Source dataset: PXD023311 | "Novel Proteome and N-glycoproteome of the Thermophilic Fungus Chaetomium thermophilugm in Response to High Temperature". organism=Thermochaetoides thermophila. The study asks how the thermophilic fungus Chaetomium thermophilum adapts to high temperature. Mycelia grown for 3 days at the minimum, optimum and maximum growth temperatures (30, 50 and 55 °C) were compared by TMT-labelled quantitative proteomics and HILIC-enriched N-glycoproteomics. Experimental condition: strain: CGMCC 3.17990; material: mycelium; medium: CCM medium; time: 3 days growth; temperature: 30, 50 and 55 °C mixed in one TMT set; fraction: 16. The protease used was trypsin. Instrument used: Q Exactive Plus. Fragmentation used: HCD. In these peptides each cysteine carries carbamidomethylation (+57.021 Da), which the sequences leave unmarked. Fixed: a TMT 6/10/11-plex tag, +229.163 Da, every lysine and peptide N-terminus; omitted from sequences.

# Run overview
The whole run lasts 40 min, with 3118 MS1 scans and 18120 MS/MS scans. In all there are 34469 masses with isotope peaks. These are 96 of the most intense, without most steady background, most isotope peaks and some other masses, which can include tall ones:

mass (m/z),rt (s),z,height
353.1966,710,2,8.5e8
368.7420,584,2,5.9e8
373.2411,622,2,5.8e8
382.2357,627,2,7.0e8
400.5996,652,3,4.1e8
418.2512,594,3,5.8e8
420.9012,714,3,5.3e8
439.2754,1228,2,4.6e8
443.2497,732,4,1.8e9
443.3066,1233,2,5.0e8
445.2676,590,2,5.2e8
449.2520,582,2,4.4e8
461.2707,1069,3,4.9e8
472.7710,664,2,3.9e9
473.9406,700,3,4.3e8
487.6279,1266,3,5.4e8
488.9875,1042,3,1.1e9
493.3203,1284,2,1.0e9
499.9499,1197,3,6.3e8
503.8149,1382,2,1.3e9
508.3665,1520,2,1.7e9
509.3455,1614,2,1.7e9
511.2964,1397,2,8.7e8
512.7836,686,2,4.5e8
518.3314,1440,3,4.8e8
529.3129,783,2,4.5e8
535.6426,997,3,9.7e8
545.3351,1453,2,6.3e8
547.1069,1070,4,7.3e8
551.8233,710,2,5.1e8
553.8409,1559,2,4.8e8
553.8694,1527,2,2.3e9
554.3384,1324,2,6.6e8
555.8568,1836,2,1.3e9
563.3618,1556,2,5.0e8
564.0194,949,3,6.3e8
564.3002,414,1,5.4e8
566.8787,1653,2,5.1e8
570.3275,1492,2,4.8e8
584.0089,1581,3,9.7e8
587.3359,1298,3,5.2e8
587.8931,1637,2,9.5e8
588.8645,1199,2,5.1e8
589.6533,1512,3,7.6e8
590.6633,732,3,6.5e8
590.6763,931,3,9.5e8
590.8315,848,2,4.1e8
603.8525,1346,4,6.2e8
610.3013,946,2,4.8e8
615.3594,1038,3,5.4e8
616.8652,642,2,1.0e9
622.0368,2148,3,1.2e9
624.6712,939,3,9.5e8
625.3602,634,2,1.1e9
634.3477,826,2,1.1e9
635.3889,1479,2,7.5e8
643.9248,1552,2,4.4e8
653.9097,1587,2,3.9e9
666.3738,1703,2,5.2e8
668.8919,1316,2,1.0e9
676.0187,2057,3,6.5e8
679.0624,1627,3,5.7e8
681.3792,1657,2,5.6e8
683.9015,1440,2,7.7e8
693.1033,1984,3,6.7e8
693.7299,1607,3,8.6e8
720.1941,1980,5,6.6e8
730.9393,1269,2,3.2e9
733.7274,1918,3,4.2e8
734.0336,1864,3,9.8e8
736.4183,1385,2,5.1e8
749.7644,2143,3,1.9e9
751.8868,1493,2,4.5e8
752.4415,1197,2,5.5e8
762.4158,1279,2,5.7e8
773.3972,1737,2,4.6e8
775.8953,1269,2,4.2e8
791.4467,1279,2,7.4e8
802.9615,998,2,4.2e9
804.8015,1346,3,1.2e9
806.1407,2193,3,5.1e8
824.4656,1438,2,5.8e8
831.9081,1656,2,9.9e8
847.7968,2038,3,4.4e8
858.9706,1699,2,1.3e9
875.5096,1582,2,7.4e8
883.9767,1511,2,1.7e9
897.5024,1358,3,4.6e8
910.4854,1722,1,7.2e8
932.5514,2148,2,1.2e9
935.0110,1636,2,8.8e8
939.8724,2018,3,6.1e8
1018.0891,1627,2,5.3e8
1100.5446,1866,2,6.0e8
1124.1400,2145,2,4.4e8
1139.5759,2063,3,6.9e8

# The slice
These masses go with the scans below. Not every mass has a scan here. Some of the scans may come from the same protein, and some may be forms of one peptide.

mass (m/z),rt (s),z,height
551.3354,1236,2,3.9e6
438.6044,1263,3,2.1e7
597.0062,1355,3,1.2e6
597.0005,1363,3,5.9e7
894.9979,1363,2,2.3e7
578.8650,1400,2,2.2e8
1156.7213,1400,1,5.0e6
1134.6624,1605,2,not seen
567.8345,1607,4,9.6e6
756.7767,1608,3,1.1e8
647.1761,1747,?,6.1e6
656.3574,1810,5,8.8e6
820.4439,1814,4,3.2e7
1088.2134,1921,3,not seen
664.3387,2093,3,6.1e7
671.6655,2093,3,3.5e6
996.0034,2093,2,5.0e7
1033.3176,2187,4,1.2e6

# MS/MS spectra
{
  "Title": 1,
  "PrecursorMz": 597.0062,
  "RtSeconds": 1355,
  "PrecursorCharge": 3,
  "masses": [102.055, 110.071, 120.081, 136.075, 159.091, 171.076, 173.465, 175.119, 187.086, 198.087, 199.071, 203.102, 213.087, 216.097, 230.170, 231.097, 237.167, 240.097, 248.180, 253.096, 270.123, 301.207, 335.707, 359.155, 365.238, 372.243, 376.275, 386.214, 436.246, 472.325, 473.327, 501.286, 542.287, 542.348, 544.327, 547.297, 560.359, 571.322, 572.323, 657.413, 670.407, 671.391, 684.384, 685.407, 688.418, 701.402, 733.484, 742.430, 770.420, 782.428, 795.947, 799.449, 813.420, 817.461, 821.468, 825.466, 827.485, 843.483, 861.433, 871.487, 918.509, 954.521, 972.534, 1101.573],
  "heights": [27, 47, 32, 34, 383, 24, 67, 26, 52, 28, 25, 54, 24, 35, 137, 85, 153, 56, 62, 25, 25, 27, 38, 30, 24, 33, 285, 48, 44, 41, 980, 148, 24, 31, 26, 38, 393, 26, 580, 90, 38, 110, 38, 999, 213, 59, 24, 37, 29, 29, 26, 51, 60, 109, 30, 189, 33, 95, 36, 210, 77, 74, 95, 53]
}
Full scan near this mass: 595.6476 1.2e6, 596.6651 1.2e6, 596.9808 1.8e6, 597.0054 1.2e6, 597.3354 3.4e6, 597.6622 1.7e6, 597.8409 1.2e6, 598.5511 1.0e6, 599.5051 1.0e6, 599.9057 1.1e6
Likeliest peptide: AAEALWTEQSPK
Conf.: good, 90%
Source protein: Probable Xaa-Pro aminopeptidase P (CTHT_0022480, G0S4E0, Chaetomium thermophilum)
Fragment ions: {"y1 +K": 376.275, "y2 +P": 473.327, "y2^2": 237.167, "y3 +S": 560.359, "y4 +Q": 688.418, "y5 +E": 817.461, "y6 +T": 918.509, "b1 +A": 301.207, "b2 +A": 372.243, "b3 +E": 501.286, "b4 +A": 572.323, "b5 +L": 685.407, "b6 +W": 871.487, "b7 +T": 972.534, "b8 +E": 1101.573, "y3-H2O": 542.348, "y4-H2O": 670.407, "y4-NH3": 671.391, "y4-H2O^2": 335.707, "y5-H2O": 799.449, "b7-H2O": 954.521, "a4": 544.327, "a5": 657.413, "internal QS-H2O": 198.087, "internal TE-CO": 203.102, "internal TE-H2O": 213.087, "internal QS": 216.097, "internal TE": 231.097, "internal TEQ": 359.155, "imm. E": 102.055, "imm. W": 159.091, "cleaved tag": 230.170}

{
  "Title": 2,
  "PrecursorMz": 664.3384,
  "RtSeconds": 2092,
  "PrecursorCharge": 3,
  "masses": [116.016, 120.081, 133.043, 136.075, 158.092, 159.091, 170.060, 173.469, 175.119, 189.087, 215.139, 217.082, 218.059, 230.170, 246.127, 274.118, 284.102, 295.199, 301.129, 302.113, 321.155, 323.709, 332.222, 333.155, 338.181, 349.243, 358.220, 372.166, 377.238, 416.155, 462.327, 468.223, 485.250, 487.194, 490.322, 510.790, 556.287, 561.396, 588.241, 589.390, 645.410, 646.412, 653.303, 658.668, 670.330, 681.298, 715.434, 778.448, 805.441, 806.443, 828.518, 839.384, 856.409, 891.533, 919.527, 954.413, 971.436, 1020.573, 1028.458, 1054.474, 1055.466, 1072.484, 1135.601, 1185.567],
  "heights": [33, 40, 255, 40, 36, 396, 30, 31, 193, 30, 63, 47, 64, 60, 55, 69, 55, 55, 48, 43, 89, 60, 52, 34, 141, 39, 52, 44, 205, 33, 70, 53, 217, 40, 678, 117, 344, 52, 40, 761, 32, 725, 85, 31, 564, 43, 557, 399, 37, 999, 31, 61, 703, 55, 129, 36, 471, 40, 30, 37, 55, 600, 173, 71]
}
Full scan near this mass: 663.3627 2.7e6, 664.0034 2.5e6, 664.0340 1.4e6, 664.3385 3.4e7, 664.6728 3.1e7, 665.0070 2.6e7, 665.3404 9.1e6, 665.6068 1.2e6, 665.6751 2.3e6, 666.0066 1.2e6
Likeliest peptide: FLVGCITDWNAFYR
Conf.: firm, 99%
Source protein: Methyltransferase-like protein (CTHT_0072220, G0SFV0, Chaetomium thermophilum)
Fragment ions: {"y1 +R": 175.119, "y2 +Y": 338.181, "y3 +F": 485.250, "y4 +A": 556.287, "y5 +N": 670.330, "y6 +W": 856.409, "y7 +D": 971.436, "y8 +T": 1072.484, "y9 +I": 1185.567, "b1 +F": 377.238, "b2 +L": 490.322, "b3 +V": 589.390, "b4 +G": 646.412, "b5 +C": 806.443, "b6 +I": 919.527, "b7 +T": 1020.573, "b8 +D": 1135.601, "y1-NH3": 158.092, "y2-NH3": 321.155, "y3-NH3": 468.223, "y5-NH3": 653.303, "y6-NH3": 839.384, "y7-NH3": 954.413, "y8-H2O": 1054.474, "y8-NH3": 1055.466, "a1": 349.243, "a2": 462.327, "a3": 561.396, "a5": 778.448, "a6": 891.533, "p-NH3^3": 658.668, "internal TD-CO": 189.087, "internal IT": 215.139, "internal TD": 217.082, "internal GC": 218.059, "internal DW-CO": 274.118, "internal WN": 301.129, "internal DW": 302.113, "internal NAF": 333.155, "internal WNA": 372.166, "internal DWN": 416.155, "internal DWNA": 487.194, "imm. F": 120.081, "imm. C(cam)": 133.043, "imm. Y": 136.075, "imm. W": 159.091, "cleaved tag": 230.170}

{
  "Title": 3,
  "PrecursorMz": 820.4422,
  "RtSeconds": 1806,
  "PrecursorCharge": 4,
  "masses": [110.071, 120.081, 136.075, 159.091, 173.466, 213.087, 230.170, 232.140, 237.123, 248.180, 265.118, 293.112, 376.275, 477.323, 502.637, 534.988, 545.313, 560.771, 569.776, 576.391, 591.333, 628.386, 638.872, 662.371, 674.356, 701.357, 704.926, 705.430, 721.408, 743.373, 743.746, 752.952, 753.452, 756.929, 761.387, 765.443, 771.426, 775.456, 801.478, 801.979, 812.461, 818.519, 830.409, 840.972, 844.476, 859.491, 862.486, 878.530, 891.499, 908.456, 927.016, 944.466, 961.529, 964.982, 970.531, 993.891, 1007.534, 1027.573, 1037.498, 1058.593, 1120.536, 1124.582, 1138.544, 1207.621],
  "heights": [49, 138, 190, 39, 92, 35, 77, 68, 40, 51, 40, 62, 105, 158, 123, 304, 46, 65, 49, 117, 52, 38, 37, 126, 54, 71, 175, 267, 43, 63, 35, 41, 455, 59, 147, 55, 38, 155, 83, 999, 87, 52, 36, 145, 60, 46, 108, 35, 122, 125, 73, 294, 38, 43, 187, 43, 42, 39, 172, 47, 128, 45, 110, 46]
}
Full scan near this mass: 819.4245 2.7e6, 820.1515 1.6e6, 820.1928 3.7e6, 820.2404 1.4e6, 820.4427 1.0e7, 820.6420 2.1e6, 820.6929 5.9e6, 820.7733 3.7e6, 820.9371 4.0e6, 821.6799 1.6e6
Likeliest peptide: DFVALSFDTISATGPNAAVIHYKPER via the M+1 peak
Conf.: good, 90%
Source protein: Probable Xaa-Pro aminopeptidase P (CTHT_0022480, G0S4E0, Chaetomium thermophilum)
Fragment ions: {"y6": 1058.593, "y12^2": 812.461, "y13^2 +G": 840.972, "y14^2 +T": 891.499, "y15^2 +A": 927.016, "y16^2 +S": 970.531, "b3 +DFV": 591.333, "b4 +A": 662.371, "b5 +L": 775.456, "b6 +S": 862.486, "b8 +FD": 1124.582, "y16-H2O^2": 961.529, "b6-H2O": 844.476, "b9-H2O": 1207.621, "imm. H": 110.071, "imm. F": 120.081, "imm. Y": 136.075, "cleaved tag": 230.170}

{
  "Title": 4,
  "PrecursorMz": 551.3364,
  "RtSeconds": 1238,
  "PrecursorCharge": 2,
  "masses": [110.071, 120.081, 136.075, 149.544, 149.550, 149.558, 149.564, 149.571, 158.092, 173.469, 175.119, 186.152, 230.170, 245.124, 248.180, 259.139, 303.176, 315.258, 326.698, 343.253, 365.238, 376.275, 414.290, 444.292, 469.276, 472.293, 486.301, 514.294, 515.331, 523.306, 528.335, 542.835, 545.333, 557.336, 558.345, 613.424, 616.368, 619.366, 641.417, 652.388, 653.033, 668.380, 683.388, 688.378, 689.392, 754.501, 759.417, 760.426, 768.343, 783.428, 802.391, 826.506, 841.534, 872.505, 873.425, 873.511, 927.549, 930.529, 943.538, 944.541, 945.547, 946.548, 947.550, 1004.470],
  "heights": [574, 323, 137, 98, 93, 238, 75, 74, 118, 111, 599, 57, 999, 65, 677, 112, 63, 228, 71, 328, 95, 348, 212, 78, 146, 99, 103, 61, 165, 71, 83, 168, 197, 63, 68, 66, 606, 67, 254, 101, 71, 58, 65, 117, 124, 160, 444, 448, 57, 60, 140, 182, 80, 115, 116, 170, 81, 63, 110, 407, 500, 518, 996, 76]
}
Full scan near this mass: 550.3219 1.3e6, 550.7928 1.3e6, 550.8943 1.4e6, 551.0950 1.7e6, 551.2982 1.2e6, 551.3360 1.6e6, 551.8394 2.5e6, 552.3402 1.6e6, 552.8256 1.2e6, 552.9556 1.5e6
Likeliest peptide: IAMAPLTR
Conf.: firm, 99%
Source protein: NADH:flavin oxidoreductase/NADH oxidase N-terminal domain-containing protein (CTHT_0036370, G0S7C6, Chaetomium thermophilum)
Fragment ions: {"y1 +R": 175.119, "y4 +PLT": 486.301, "y5 +A": 557.336, "y6 +M": 688.378, "y7 +A": 759.417, "b1 +I": 343.253, "b2 +A": 414.290, "b3 +M": 545.333, "b4 +A": 616.368, "b6 +PL": 826.506, "b7 +T": 927.549, "y1-NH3": 158.092, "y2-NH3": 259.139, "y4-NH3": 469.276, "a1": 315.258, "cleaved tag": 230.170}

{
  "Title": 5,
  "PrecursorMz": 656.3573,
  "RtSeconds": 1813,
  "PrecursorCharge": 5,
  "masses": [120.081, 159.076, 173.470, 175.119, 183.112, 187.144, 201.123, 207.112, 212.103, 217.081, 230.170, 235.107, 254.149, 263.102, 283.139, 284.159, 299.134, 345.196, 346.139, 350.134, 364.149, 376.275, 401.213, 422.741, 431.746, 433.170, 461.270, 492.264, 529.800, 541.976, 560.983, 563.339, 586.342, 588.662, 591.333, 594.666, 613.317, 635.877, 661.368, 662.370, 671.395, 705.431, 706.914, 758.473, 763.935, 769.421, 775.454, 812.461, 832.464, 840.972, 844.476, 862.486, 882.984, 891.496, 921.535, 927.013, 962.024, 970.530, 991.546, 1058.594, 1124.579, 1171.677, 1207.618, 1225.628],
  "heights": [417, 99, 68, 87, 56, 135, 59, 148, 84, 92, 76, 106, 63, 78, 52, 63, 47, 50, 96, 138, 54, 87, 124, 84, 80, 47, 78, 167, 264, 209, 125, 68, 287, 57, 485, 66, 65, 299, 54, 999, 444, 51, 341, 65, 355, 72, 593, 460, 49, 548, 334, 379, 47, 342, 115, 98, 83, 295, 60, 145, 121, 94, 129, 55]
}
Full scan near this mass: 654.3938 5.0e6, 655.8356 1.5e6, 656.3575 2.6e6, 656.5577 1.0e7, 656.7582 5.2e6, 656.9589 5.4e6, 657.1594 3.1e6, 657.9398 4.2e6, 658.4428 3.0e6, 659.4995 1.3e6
Likeliest peptide: DFVALSFDTISATGPNAAVIHYKPER
Conf.: firm, 99%
Source protein: Probable Xaa-Pro aminopeptidase P (CTHT_0022480, G0S4E0, Chaetomium thermophilum)
Fragment ions: {"y1 +R": 175.119, "y3 +PE": 401.213, "y4 +K": 758.473, "y5 +Y": 921.535, "y5^2": 461.270, "y6 +H": 1058.594, "y6^2": 529.800, "y7 +I": 1171.677, "y7^2": 586.342, "y8^2 +V": 635.877, "y9^2 +A": 671.395, "y10^2 +A": 706.914, "y11^2 +N": 763.935, "y12^2 +P": 812.461, "y12^3": 541.976, "y13^2 +G": 840.972, "y13^3": 560.983, "y14^2 +T": 891.496, "y14^3": 594.666, "y15^2 +A": 927.013, "y16^2 +S": 970.530, "b1 +D": 345.196, "b2 +F": 492.264, "b3 +V": 591.333, "b4 +A": 662.370, "b5 +L": 775.454, "b6 +S": 862.486, "b8 +FD": 1124.579, "b9 +T": 1225.628, "y13-NH3^2": 832.464, "y14-NH3^2": 882.984, "y16-NH3^2": 962.024, "b6-H2O": 844.476, "b7-H2O": 991.546, "b9-H2O": 1207.618, "a3": 563.339, "internal SA": 159.076, "internal LS-H2O": 183.112, "internal LS": 201.123, "internal SF-CO": 207.112, "internal PN": 212.103, "internal DT": 217.081, "internal SF": 235.107, "internal FD": 263.102, "internal PNA": 283.139, "internal FDT-H2O": 346.139, "internal SFD": 350.134, "internal FDT": 364.149, "imm. F": 120.081, "cleaved tag": 230.170}

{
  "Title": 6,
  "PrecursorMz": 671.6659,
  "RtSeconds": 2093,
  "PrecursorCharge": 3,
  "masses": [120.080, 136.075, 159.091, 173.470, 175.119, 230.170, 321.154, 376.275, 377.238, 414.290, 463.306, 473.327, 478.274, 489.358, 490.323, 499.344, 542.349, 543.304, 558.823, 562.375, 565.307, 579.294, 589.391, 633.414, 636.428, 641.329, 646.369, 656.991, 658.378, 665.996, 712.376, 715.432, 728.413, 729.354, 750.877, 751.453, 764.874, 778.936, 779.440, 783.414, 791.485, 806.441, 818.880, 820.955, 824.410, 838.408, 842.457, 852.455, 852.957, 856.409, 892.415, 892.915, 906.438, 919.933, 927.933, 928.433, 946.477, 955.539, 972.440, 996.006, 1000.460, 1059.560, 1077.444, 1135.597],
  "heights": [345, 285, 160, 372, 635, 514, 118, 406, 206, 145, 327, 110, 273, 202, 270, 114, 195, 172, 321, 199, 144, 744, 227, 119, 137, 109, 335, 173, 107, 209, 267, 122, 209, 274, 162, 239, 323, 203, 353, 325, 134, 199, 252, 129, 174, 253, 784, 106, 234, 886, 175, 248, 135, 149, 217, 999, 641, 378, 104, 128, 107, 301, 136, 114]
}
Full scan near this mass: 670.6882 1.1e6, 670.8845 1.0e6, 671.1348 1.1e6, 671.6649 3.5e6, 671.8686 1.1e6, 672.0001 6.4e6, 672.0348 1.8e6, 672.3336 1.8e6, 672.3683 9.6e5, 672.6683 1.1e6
Likeliest peptide: FLVGCITDWNAFYR, carrying a sodium ion in place of a proton (+21.982 Da) at an undetermined site
Conf.: tentative, 40%
Source protein: Methyltransferase-like protein (CTHT_0072220, G0SFV0, Chaetomium thermophilum), if the peptide is right
Fragment ions: {"y1 +R": 175.119, "y6": 856.409, "y13^2": 818.880, "b1 +F": 377.238, "b2 +L": 490.323, "b3 +V": 589.391, "b5 +GC": 806.441, "y2-NH3": 321.154, "y8-NH3": 1077.444, "p-NH3^3": 665.996, "imm. F": 120.080, "imm. Y": 136.075, "imm. W": 159.091, "cleaved tag": 230.170}

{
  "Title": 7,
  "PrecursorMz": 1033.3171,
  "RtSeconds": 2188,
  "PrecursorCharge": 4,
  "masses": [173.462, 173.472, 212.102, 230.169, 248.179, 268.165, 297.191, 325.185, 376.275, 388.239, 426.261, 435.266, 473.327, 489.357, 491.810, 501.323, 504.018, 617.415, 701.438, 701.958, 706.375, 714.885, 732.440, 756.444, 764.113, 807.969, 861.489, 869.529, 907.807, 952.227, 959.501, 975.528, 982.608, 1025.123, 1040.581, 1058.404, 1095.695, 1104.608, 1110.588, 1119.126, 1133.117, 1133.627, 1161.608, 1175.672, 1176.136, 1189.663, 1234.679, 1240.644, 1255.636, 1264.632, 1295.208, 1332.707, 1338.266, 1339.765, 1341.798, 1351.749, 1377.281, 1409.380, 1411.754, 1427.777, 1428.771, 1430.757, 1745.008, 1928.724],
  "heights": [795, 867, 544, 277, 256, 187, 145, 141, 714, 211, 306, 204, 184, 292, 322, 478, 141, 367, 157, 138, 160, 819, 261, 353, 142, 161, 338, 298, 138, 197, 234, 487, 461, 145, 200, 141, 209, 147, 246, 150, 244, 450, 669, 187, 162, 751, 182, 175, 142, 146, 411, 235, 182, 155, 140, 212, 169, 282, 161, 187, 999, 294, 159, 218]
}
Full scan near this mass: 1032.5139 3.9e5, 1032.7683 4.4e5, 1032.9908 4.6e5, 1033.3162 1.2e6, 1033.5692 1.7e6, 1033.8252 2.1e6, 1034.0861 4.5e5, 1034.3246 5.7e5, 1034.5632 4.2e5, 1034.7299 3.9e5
Likeliest peptide: ASIPGTLLITEGTFIAQHAGGLPNIPGIWNEDQIK
Conf.: firm, 99%
Source protein: NADH:flavin oxidoreductase/NADH oxidase N-terminal domain-containing protein (CTHT_0036370, G0S7C6, Chaetomium thermophilum)
Fragment ions: {"y1 +K": 376.275, "y2 +I": 489.357, "y3 +Q": 617.415, "y4 +D": 732.440, "y5 +E": 861.489, "y6 +N": 975.528, "y7 +W": 1161.608, "y10 +PGI": 1428.771, "y10^2": 714.885, "b2 +AS": 388.239, "b3 +I": 501.323, "b6 +PGT": 756.444, "b7 +L": 869.529, "b8 +L": 982.608, "b9 +I": 1095.695, "b18^2": 1040.581, "b20^2 +AG": 1104.608, "b21^2 +G": 1133.117, "b22^2 +L": 1189.663, "b24^2 +PN": 1295.208, "b25^2 +I": 1351.749, "y10-NH3": 1411.754, "y10-NH3^2": 706.375, "a3": 473.327, "internal PN": 212.102, "internal IPG": 268.165, "internal LPN": 325.185, "cleaved tag": 230.169, "b21^2 M+1": 1133.627}

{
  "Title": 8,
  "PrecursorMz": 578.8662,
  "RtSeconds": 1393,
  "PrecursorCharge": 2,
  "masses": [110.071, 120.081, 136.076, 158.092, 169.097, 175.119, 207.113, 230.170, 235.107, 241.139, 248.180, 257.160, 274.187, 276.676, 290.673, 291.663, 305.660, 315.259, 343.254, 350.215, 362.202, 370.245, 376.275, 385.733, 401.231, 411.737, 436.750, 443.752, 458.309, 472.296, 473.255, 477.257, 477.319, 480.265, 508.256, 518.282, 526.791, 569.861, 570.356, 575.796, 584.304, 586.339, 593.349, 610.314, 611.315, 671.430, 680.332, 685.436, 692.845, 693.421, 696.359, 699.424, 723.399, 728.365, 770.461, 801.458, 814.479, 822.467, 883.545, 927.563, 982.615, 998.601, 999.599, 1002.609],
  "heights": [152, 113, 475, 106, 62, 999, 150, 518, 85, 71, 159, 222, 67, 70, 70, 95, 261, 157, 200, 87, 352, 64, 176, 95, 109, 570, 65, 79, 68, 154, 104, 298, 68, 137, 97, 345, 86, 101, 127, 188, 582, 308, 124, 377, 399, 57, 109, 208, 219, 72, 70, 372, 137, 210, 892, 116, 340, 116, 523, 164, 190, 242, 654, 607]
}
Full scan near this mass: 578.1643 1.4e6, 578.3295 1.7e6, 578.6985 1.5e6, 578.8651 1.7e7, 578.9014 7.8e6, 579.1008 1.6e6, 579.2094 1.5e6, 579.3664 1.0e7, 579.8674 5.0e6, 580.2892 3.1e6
Likeliest peptide: IENLAIVR
Conf.: firm, 99%
Source protein: Probable Xaa-Pro aminopeptidase P (CTHT_0022480, G0S4E0, Chaetomium thermophilum)
Fragment ions: {"y1 +R": 175.119, "y2 +V": 274.187, "y4 +AI": 458.309, "y6 +NL": 685.436, "y7 +E": 814.479, "b1 +I": 343.254, "b2 +E": 472.296, "b3 +N": 586.339, "b4 +L": 699.424, "b5 +A": 770.461, "b6 +I": 883.545, "b7 +V": 982.615, "y1-NH3": 158.092, "y2-NH3": 257.160, "y3-NH3": 370.245, "a1": 315.259, "a4": 671.430, "p-H2O^2": 569.861, "p-NH3^2": 570.356, "cleaved tag": 230.170}

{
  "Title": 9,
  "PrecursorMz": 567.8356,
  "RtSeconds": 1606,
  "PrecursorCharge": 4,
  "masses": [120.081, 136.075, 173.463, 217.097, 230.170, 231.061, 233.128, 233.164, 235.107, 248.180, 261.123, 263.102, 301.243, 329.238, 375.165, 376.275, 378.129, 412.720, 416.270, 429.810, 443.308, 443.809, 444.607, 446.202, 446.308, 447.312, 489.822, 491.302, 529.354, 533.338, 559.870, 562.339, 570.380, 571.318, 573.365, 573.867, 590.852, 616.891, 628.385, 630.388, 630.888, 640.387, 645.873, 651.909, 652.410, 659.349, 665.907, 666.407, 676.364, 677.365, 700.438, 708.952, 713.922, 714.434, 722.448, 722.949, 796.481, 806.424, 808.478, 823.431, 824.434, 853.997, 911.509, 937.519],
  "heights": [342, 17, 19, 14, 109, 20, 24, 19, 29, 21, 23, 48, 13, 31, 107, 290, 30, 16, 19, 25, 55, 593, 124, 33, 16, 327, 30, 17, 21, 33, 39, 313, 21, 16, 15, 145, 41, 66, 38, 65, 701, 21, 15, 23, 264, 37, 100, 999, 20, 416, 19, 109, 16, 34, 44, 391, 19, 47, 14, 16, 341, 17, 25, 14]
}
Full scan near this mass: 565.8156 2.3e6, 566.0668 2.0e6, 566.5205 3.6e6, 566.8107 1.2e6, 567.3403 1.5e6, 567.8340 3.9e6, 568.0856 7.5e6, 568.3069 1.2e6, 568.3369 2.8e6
Likeliest peptide: VSIKPYNALFDDAK
Conf.: firm, 99%
Source protein: Probable Xaa-Pro aminopeptidase P (CTHT_0022480, G0S4E0, Chaetomium thermophilum)
Fragment ions: {"y1 +K": 376.275, "y2 +A": 447.312, "y3 +D": 562.339, "y4 +D": 677.365, "y5 +F": 824.434, "y5^2": 412.720, "y6 +L": 937.519, "b1 +V": 329.238, "b2 +S": 416.270, "b3 +I": 529.354, "b4^2 +K": 443.809, "b6^2 +PY": 573.867, "b7^2 +N": 630.888, "b8^2 +A": 666.407, "b9^2 +L": 722.949, "b10^2 +F": 796.481, "b11^2 +D": 853.997, "b12^2 +D": 911.509, "y4-H2O": 659.349, "y5-H2O": 806.424, "b9-NH3^2": 714.434, "a1": 301.243, "internal DD": 231.061, "internal PY-CO": 233.128, "internal FD-CO": 235.107, "internal PY": 261.123, "internal FD": 263.102, "internal PYN": 375.165, "internal FDD": 378.129, "internal PYNA": 446.202, "imm. F": 120.081, "imm. Y": 136.075, "cleaved tag": 230.170}

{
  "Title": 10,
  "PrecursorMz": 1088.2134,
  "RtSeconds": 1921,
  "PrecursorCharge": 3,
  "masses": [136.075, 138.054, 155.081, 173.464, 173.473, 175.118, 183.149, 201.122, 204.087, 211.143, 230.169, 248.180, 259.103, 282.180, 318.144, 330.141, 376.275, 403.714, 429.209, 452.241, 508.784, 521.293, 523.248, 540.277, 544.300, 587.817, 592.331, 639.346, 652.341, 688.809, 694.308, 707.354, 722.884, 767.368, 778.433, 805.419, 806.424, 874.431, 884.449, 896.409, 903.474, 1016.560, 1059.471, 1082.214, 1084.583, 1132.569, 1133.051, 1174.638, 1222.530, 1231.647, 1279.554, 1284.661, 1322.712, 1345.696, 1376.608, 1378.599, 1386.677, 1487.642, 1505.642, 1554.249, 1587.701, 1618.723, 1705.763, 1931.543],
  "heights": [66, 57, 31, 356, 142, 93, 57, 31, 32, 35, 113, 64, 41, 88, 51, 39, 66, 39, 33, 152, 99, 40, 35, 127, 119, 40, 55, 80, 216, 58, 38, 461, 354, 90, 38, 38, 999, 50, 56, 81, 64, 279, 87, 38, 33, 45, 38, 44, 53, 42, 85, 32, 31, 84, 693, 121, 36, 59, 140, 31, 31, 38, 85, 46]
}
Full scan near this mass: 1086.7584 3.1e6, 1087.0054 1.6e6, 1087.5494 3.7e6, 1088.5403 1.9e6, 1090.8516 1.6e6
Likeliest peptide: QYADVPLASGNVLSIEPGYYEDGSYGIR
Conf.: good, 90%
Source protein: Probable Xaa-Pro aminopeptidase P (CTHT_0022480, G0S4E0, Chaetomium thermophilum)
Fragment ions: {"y1 +R": 175.118, "y6": 652.341, "y7 +D": 767.368, "y8 +E": 896.409, "y9 +Y": 1059.471, "y10 +Y": 1222.530, "y11 +G": 1279.554, "y12 +P": 1376.608, "y12^2": 688.809, "y13 +E": 1505.642, "y14 +I": 1618.723, "y15 +S": 1705.763, "b2 +QY": 521.293, "b3 +A": 592.331, "b4 +D": 707.354, "b5 +V": 806.424, "b6 +P": 903.474, "b7 +L": 1016.560, "b9 +AS": 1174.638, "b10 +G": 1231.647, "b11 +N": 1345.696, "y13-H2O": 1487.642, "a5": 778.433, "p-H2O^3": 1082.214, "internal PG": 155.081, "internal PL-CO": 183.149, "internal LS": 201.122, "internal PL": 211.143, "internal SGN": 259.103, "internal PLA": 282.180, "internal PGY": 318.144, "internal ASGN": 330.141, "internal PLASGN": 540.277, "imm. Y": 136.075, "cleaved tag": 230.169}

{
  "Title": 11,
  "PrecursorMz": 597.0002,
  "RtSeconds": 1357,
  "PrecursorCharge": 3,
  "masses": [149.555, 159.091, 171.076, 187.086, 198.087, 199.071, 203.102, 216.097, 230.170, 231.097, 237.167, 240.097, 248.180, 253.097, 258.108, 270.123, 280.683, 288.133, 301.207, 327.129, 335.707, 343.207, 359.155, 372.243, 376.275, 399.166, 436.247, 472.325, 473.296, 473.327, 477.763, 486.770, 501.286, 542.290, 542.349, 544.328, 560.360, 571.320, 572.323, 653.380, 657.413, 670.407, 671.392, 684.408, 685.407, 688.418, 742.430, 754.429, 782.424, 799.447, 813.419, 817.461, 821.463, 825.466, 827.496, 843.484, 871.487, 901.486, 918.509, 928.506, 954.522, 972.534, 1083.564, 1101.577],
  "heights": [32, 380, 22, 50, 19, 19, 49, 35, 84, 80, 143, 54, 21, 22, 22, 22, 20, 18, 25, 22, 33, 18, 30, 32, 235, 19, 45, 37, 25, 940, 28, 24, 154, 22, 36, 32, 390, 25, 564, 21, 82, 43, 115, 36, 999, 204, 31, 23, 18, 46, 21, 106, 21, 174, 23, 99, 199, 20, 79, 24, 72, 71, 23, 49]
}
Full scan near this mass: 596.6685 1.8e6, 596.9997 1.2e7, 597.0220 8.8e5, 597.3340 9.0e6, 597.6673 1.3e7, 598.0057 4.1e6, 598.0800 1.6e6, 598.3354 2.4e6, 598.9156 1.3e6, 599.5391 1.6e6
The same precursor as scan 1 and at about the same time. Shared peaks include scan 1's b8, y1, y2, y2^2, y3, y4, y5 and y6.
Likeliest peptide: AAEALWTEQSPK
Conf.: firm, 99%
Source protein: Probable Xaa-Pro aminopeptidase P (CTHT_0022480, G0S4E0, Chaetomium thermophilum)
Fragment ions: {"y1 +K": 376.275, "y2 +P": 473.327, "y2^2": 237.167, "y3 +S": 560.360, "y3^2": 280.683, "y4 +Q": 688.418, "y5 +E": 817.461, "y6 +T": 918.509, "b1 +A": 301.207, "b2 +A": 372.243, "b3 +E": 501.286, "b4 +A": 572.323, "b5 +L": 685.407, "b6 +W": 871.487, "b7 +T": 972.534, "b8 +E": 1101.577, "y3-H2O": 542.349, "y4-H2O": 670.407, "y4-NH3": 671.392, "y4-H2O^2": 335.707, "y5-H2O": 799.447, "y6-NH3": 901.486, "b7-H2O": 954.522, "b8-H2O": 1083.564, "a3": 473.296, "a4": 544.328, "a5": 657.413, "internal QS-H2O": 198.087, "internal TE-CO": 203.102, "internal QS": 216.097, "internal TE": 231.097, "internal EQ-H2O": 240.097, "internal EQ": 258.108, "internal WT-H2O": 270.123, "internal WT": 288.133, "internal TEQ": 359.155, "imm. W": 159.091, "cleaved tag": 230.170}

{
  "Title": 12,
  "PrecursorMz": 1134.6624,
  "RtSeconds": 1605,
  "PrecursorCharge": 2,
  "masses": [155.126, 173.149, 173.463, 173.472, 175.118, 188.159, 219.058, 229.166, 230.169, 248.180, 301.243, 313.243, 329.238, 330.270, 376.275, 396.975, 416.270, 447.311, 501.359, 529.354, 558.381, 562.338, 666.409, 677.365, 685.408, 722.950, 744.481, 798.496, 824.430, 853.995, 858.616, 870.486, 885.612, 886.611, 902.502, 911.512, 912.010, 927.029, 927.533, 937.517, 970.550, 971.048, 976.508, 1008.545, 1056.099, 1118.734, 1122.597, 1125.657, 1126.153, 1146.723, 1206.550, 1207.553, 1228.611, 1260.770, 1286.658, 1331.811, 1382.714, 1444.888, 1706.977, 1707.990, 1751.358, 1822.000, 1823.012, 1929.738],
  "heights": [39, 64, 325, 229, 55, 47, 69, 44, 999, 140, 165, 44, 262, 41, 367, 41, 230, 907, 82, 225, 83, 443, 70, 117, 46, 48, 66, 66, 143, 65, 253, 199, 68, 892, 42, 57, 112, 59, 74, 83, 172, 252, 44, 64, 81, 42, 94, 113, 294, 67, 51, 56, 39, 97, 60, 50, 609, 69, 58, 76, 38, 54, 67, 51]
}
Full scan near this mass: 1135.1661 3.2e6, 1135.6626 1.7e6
Same neutral mass as scan 9, at another charge and at about the same time. Shared peaks include that scan's b11^2, b12^2, y1, y2, y3, y4, y5 and y6.
Likeliest peptide: VSIKPYNALFDDAK
Conf.: firm, 99%
Source protein: Probable Xaa-Pro aminopeptidase P (CTHT_0022480, G0S4E0, Chaetomium thermophilum)
Fragment ions: {"y1 +K": 376.275, "y2 +A": 447.311, "y3 +D": 562.338, "y4 +D": 677.365, "y5 +F": 824.430, "y6 +L": 937.517, "y7 +A": 1008.545, "y8 +N": 1122.597, "y10 +PY": 1382.714, "y11^2 +K": 870.486, "y12^2 +I": 927.029, "y13^2 +S": 970.550, "b1 +V": 329.238, "b2 +S": 416.270, "b3 +I": 529.354, "b4 +K": 886.611, "b6 +PY": 1146.723, "b7 +N": 1260.770, "b8 +A": 1331.811, "b8^2": 666.409, "b9 +L": 1444.888, "b9^2": 722.950, "b11 +FD": 1706.977, "b11^2": 853.995, "b12 +D": 1822.000, "b12^2": 911.512, "b12-H2O^2": 902.502, "a1": 301.243, "a3": 501.359, "a4": 858.616, "a6": 1118.734, "p-H2O^2": 1125.657, "p-NH3^2": 1126.153, "internal SIK": 558.381, "cleaved tag": 230.169, "b12^2 M+1": 912.010, "y12^2 M+1": 927.533, "y13^2 M+1": 971.048, "b11 M+1": 1707.990, "b12 M+1": 1823.012}

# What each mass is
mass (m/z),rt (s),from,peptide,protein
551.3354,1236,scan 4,IAMAPLTR,NADH:flavin oxidoreductase/NADH oxidase N-terminal domain-containing protein (G0S7C6)
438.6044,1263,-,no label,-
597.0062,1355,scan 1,AAEALWTEQSPK,Probable Xaa-Pro aminopeptidase P (G0S4E0)
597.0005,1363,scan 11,AAEALWTEQSPK,Probable Xaa-Pro aminopeptidase P (G0S4E0)
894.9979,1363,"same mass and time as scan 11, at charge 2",AAEALWTEQSPK,Probable Xaa-Pro aminopeptidase P (G0S4E0)
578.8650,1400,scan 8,IENLAIVR,Probable Xaa-Pro aminopeptidase P (G0S4E0)
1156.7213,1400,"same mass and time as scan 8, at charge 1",IENLAIVR,Probable Xaa-Pro aminopeptidase P (G0S4E0)
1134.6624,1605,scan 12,VSIKPYNALFDDAK,Probable Xaa-Pro aminopeptidase P (G0S4E0)
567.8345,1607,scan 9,VSIKPYNALFDDAK,Probable Xaa-Pro aminopeptidase P (G0S4E0)
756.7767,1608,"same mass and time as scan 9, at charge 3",VSIKPYNALFDDAK,Probable Xaa-Pro aminopeptidase P (G0S4E0)
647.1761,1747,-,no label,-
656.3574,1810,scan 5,DFVALSFDTISATGPNAAVIHYKPER,Probable Xaa-Pro aminopeptidase P (G0S4E0)
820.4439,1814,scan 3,DFVALSFDTISATGPNAAVIHYKPER via the M+1 peak,Probable Xaa-Pro aminopeptidase P (G0S4E0)
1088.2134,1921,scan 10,QYADVPLASGNVLSIEPGYYEDGSYGIR,Probable Xaa-Pro aminopeptidase P (G0S4E0)
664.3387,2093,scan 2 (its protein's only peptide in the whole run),FLVGCITDWNAFYR,Methyltransferase-like protein (G0SFV0) (rests on one peptide)
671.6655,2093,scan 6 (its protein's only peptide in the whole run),"FLVGCITDWNAFYR and a sodium ion in place of a proton (+21.982 Da), position not fixed by the fragments (only a guess)","Methyltransferase-like protein (G0SFV0), if the peptide is right (rests on one peptide)"
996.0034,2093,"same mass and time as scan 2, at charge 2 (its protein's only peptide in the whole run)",FLVGCITDWNAFYR,Methyltransferase-like protein (G0SFV0) (rests on one peptide)
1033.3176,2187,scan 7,ASIPGTLLITEGTFIAQHAGGLPNIPGIWNEDQIK,NADH:flavin oxidoreductase/NADH oxidase N-terminal domain-containing protein (G0S7C6)

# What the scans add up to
- Scans 1, 3, 5, 8, 9, 10, 11 and 12: 5 peptides of Probable Xaa-Pro aminopeptidase P (CTHT_0022480, G0S4E0, Chaetomium thermophilum). These scans cover residues 351-364, 369-380, 471-496 and 605-640 of its 714 residues.
- Scans 4 and 7: 2 peptides of NADH:flavin oxidoreductase/NADH oxidase N-terminal domain-containing protein (CTHT_0036370, G0S7C6, Chaetomium thermophilum). These scans cover residues 24-31 and 53-87 of its 375 residues.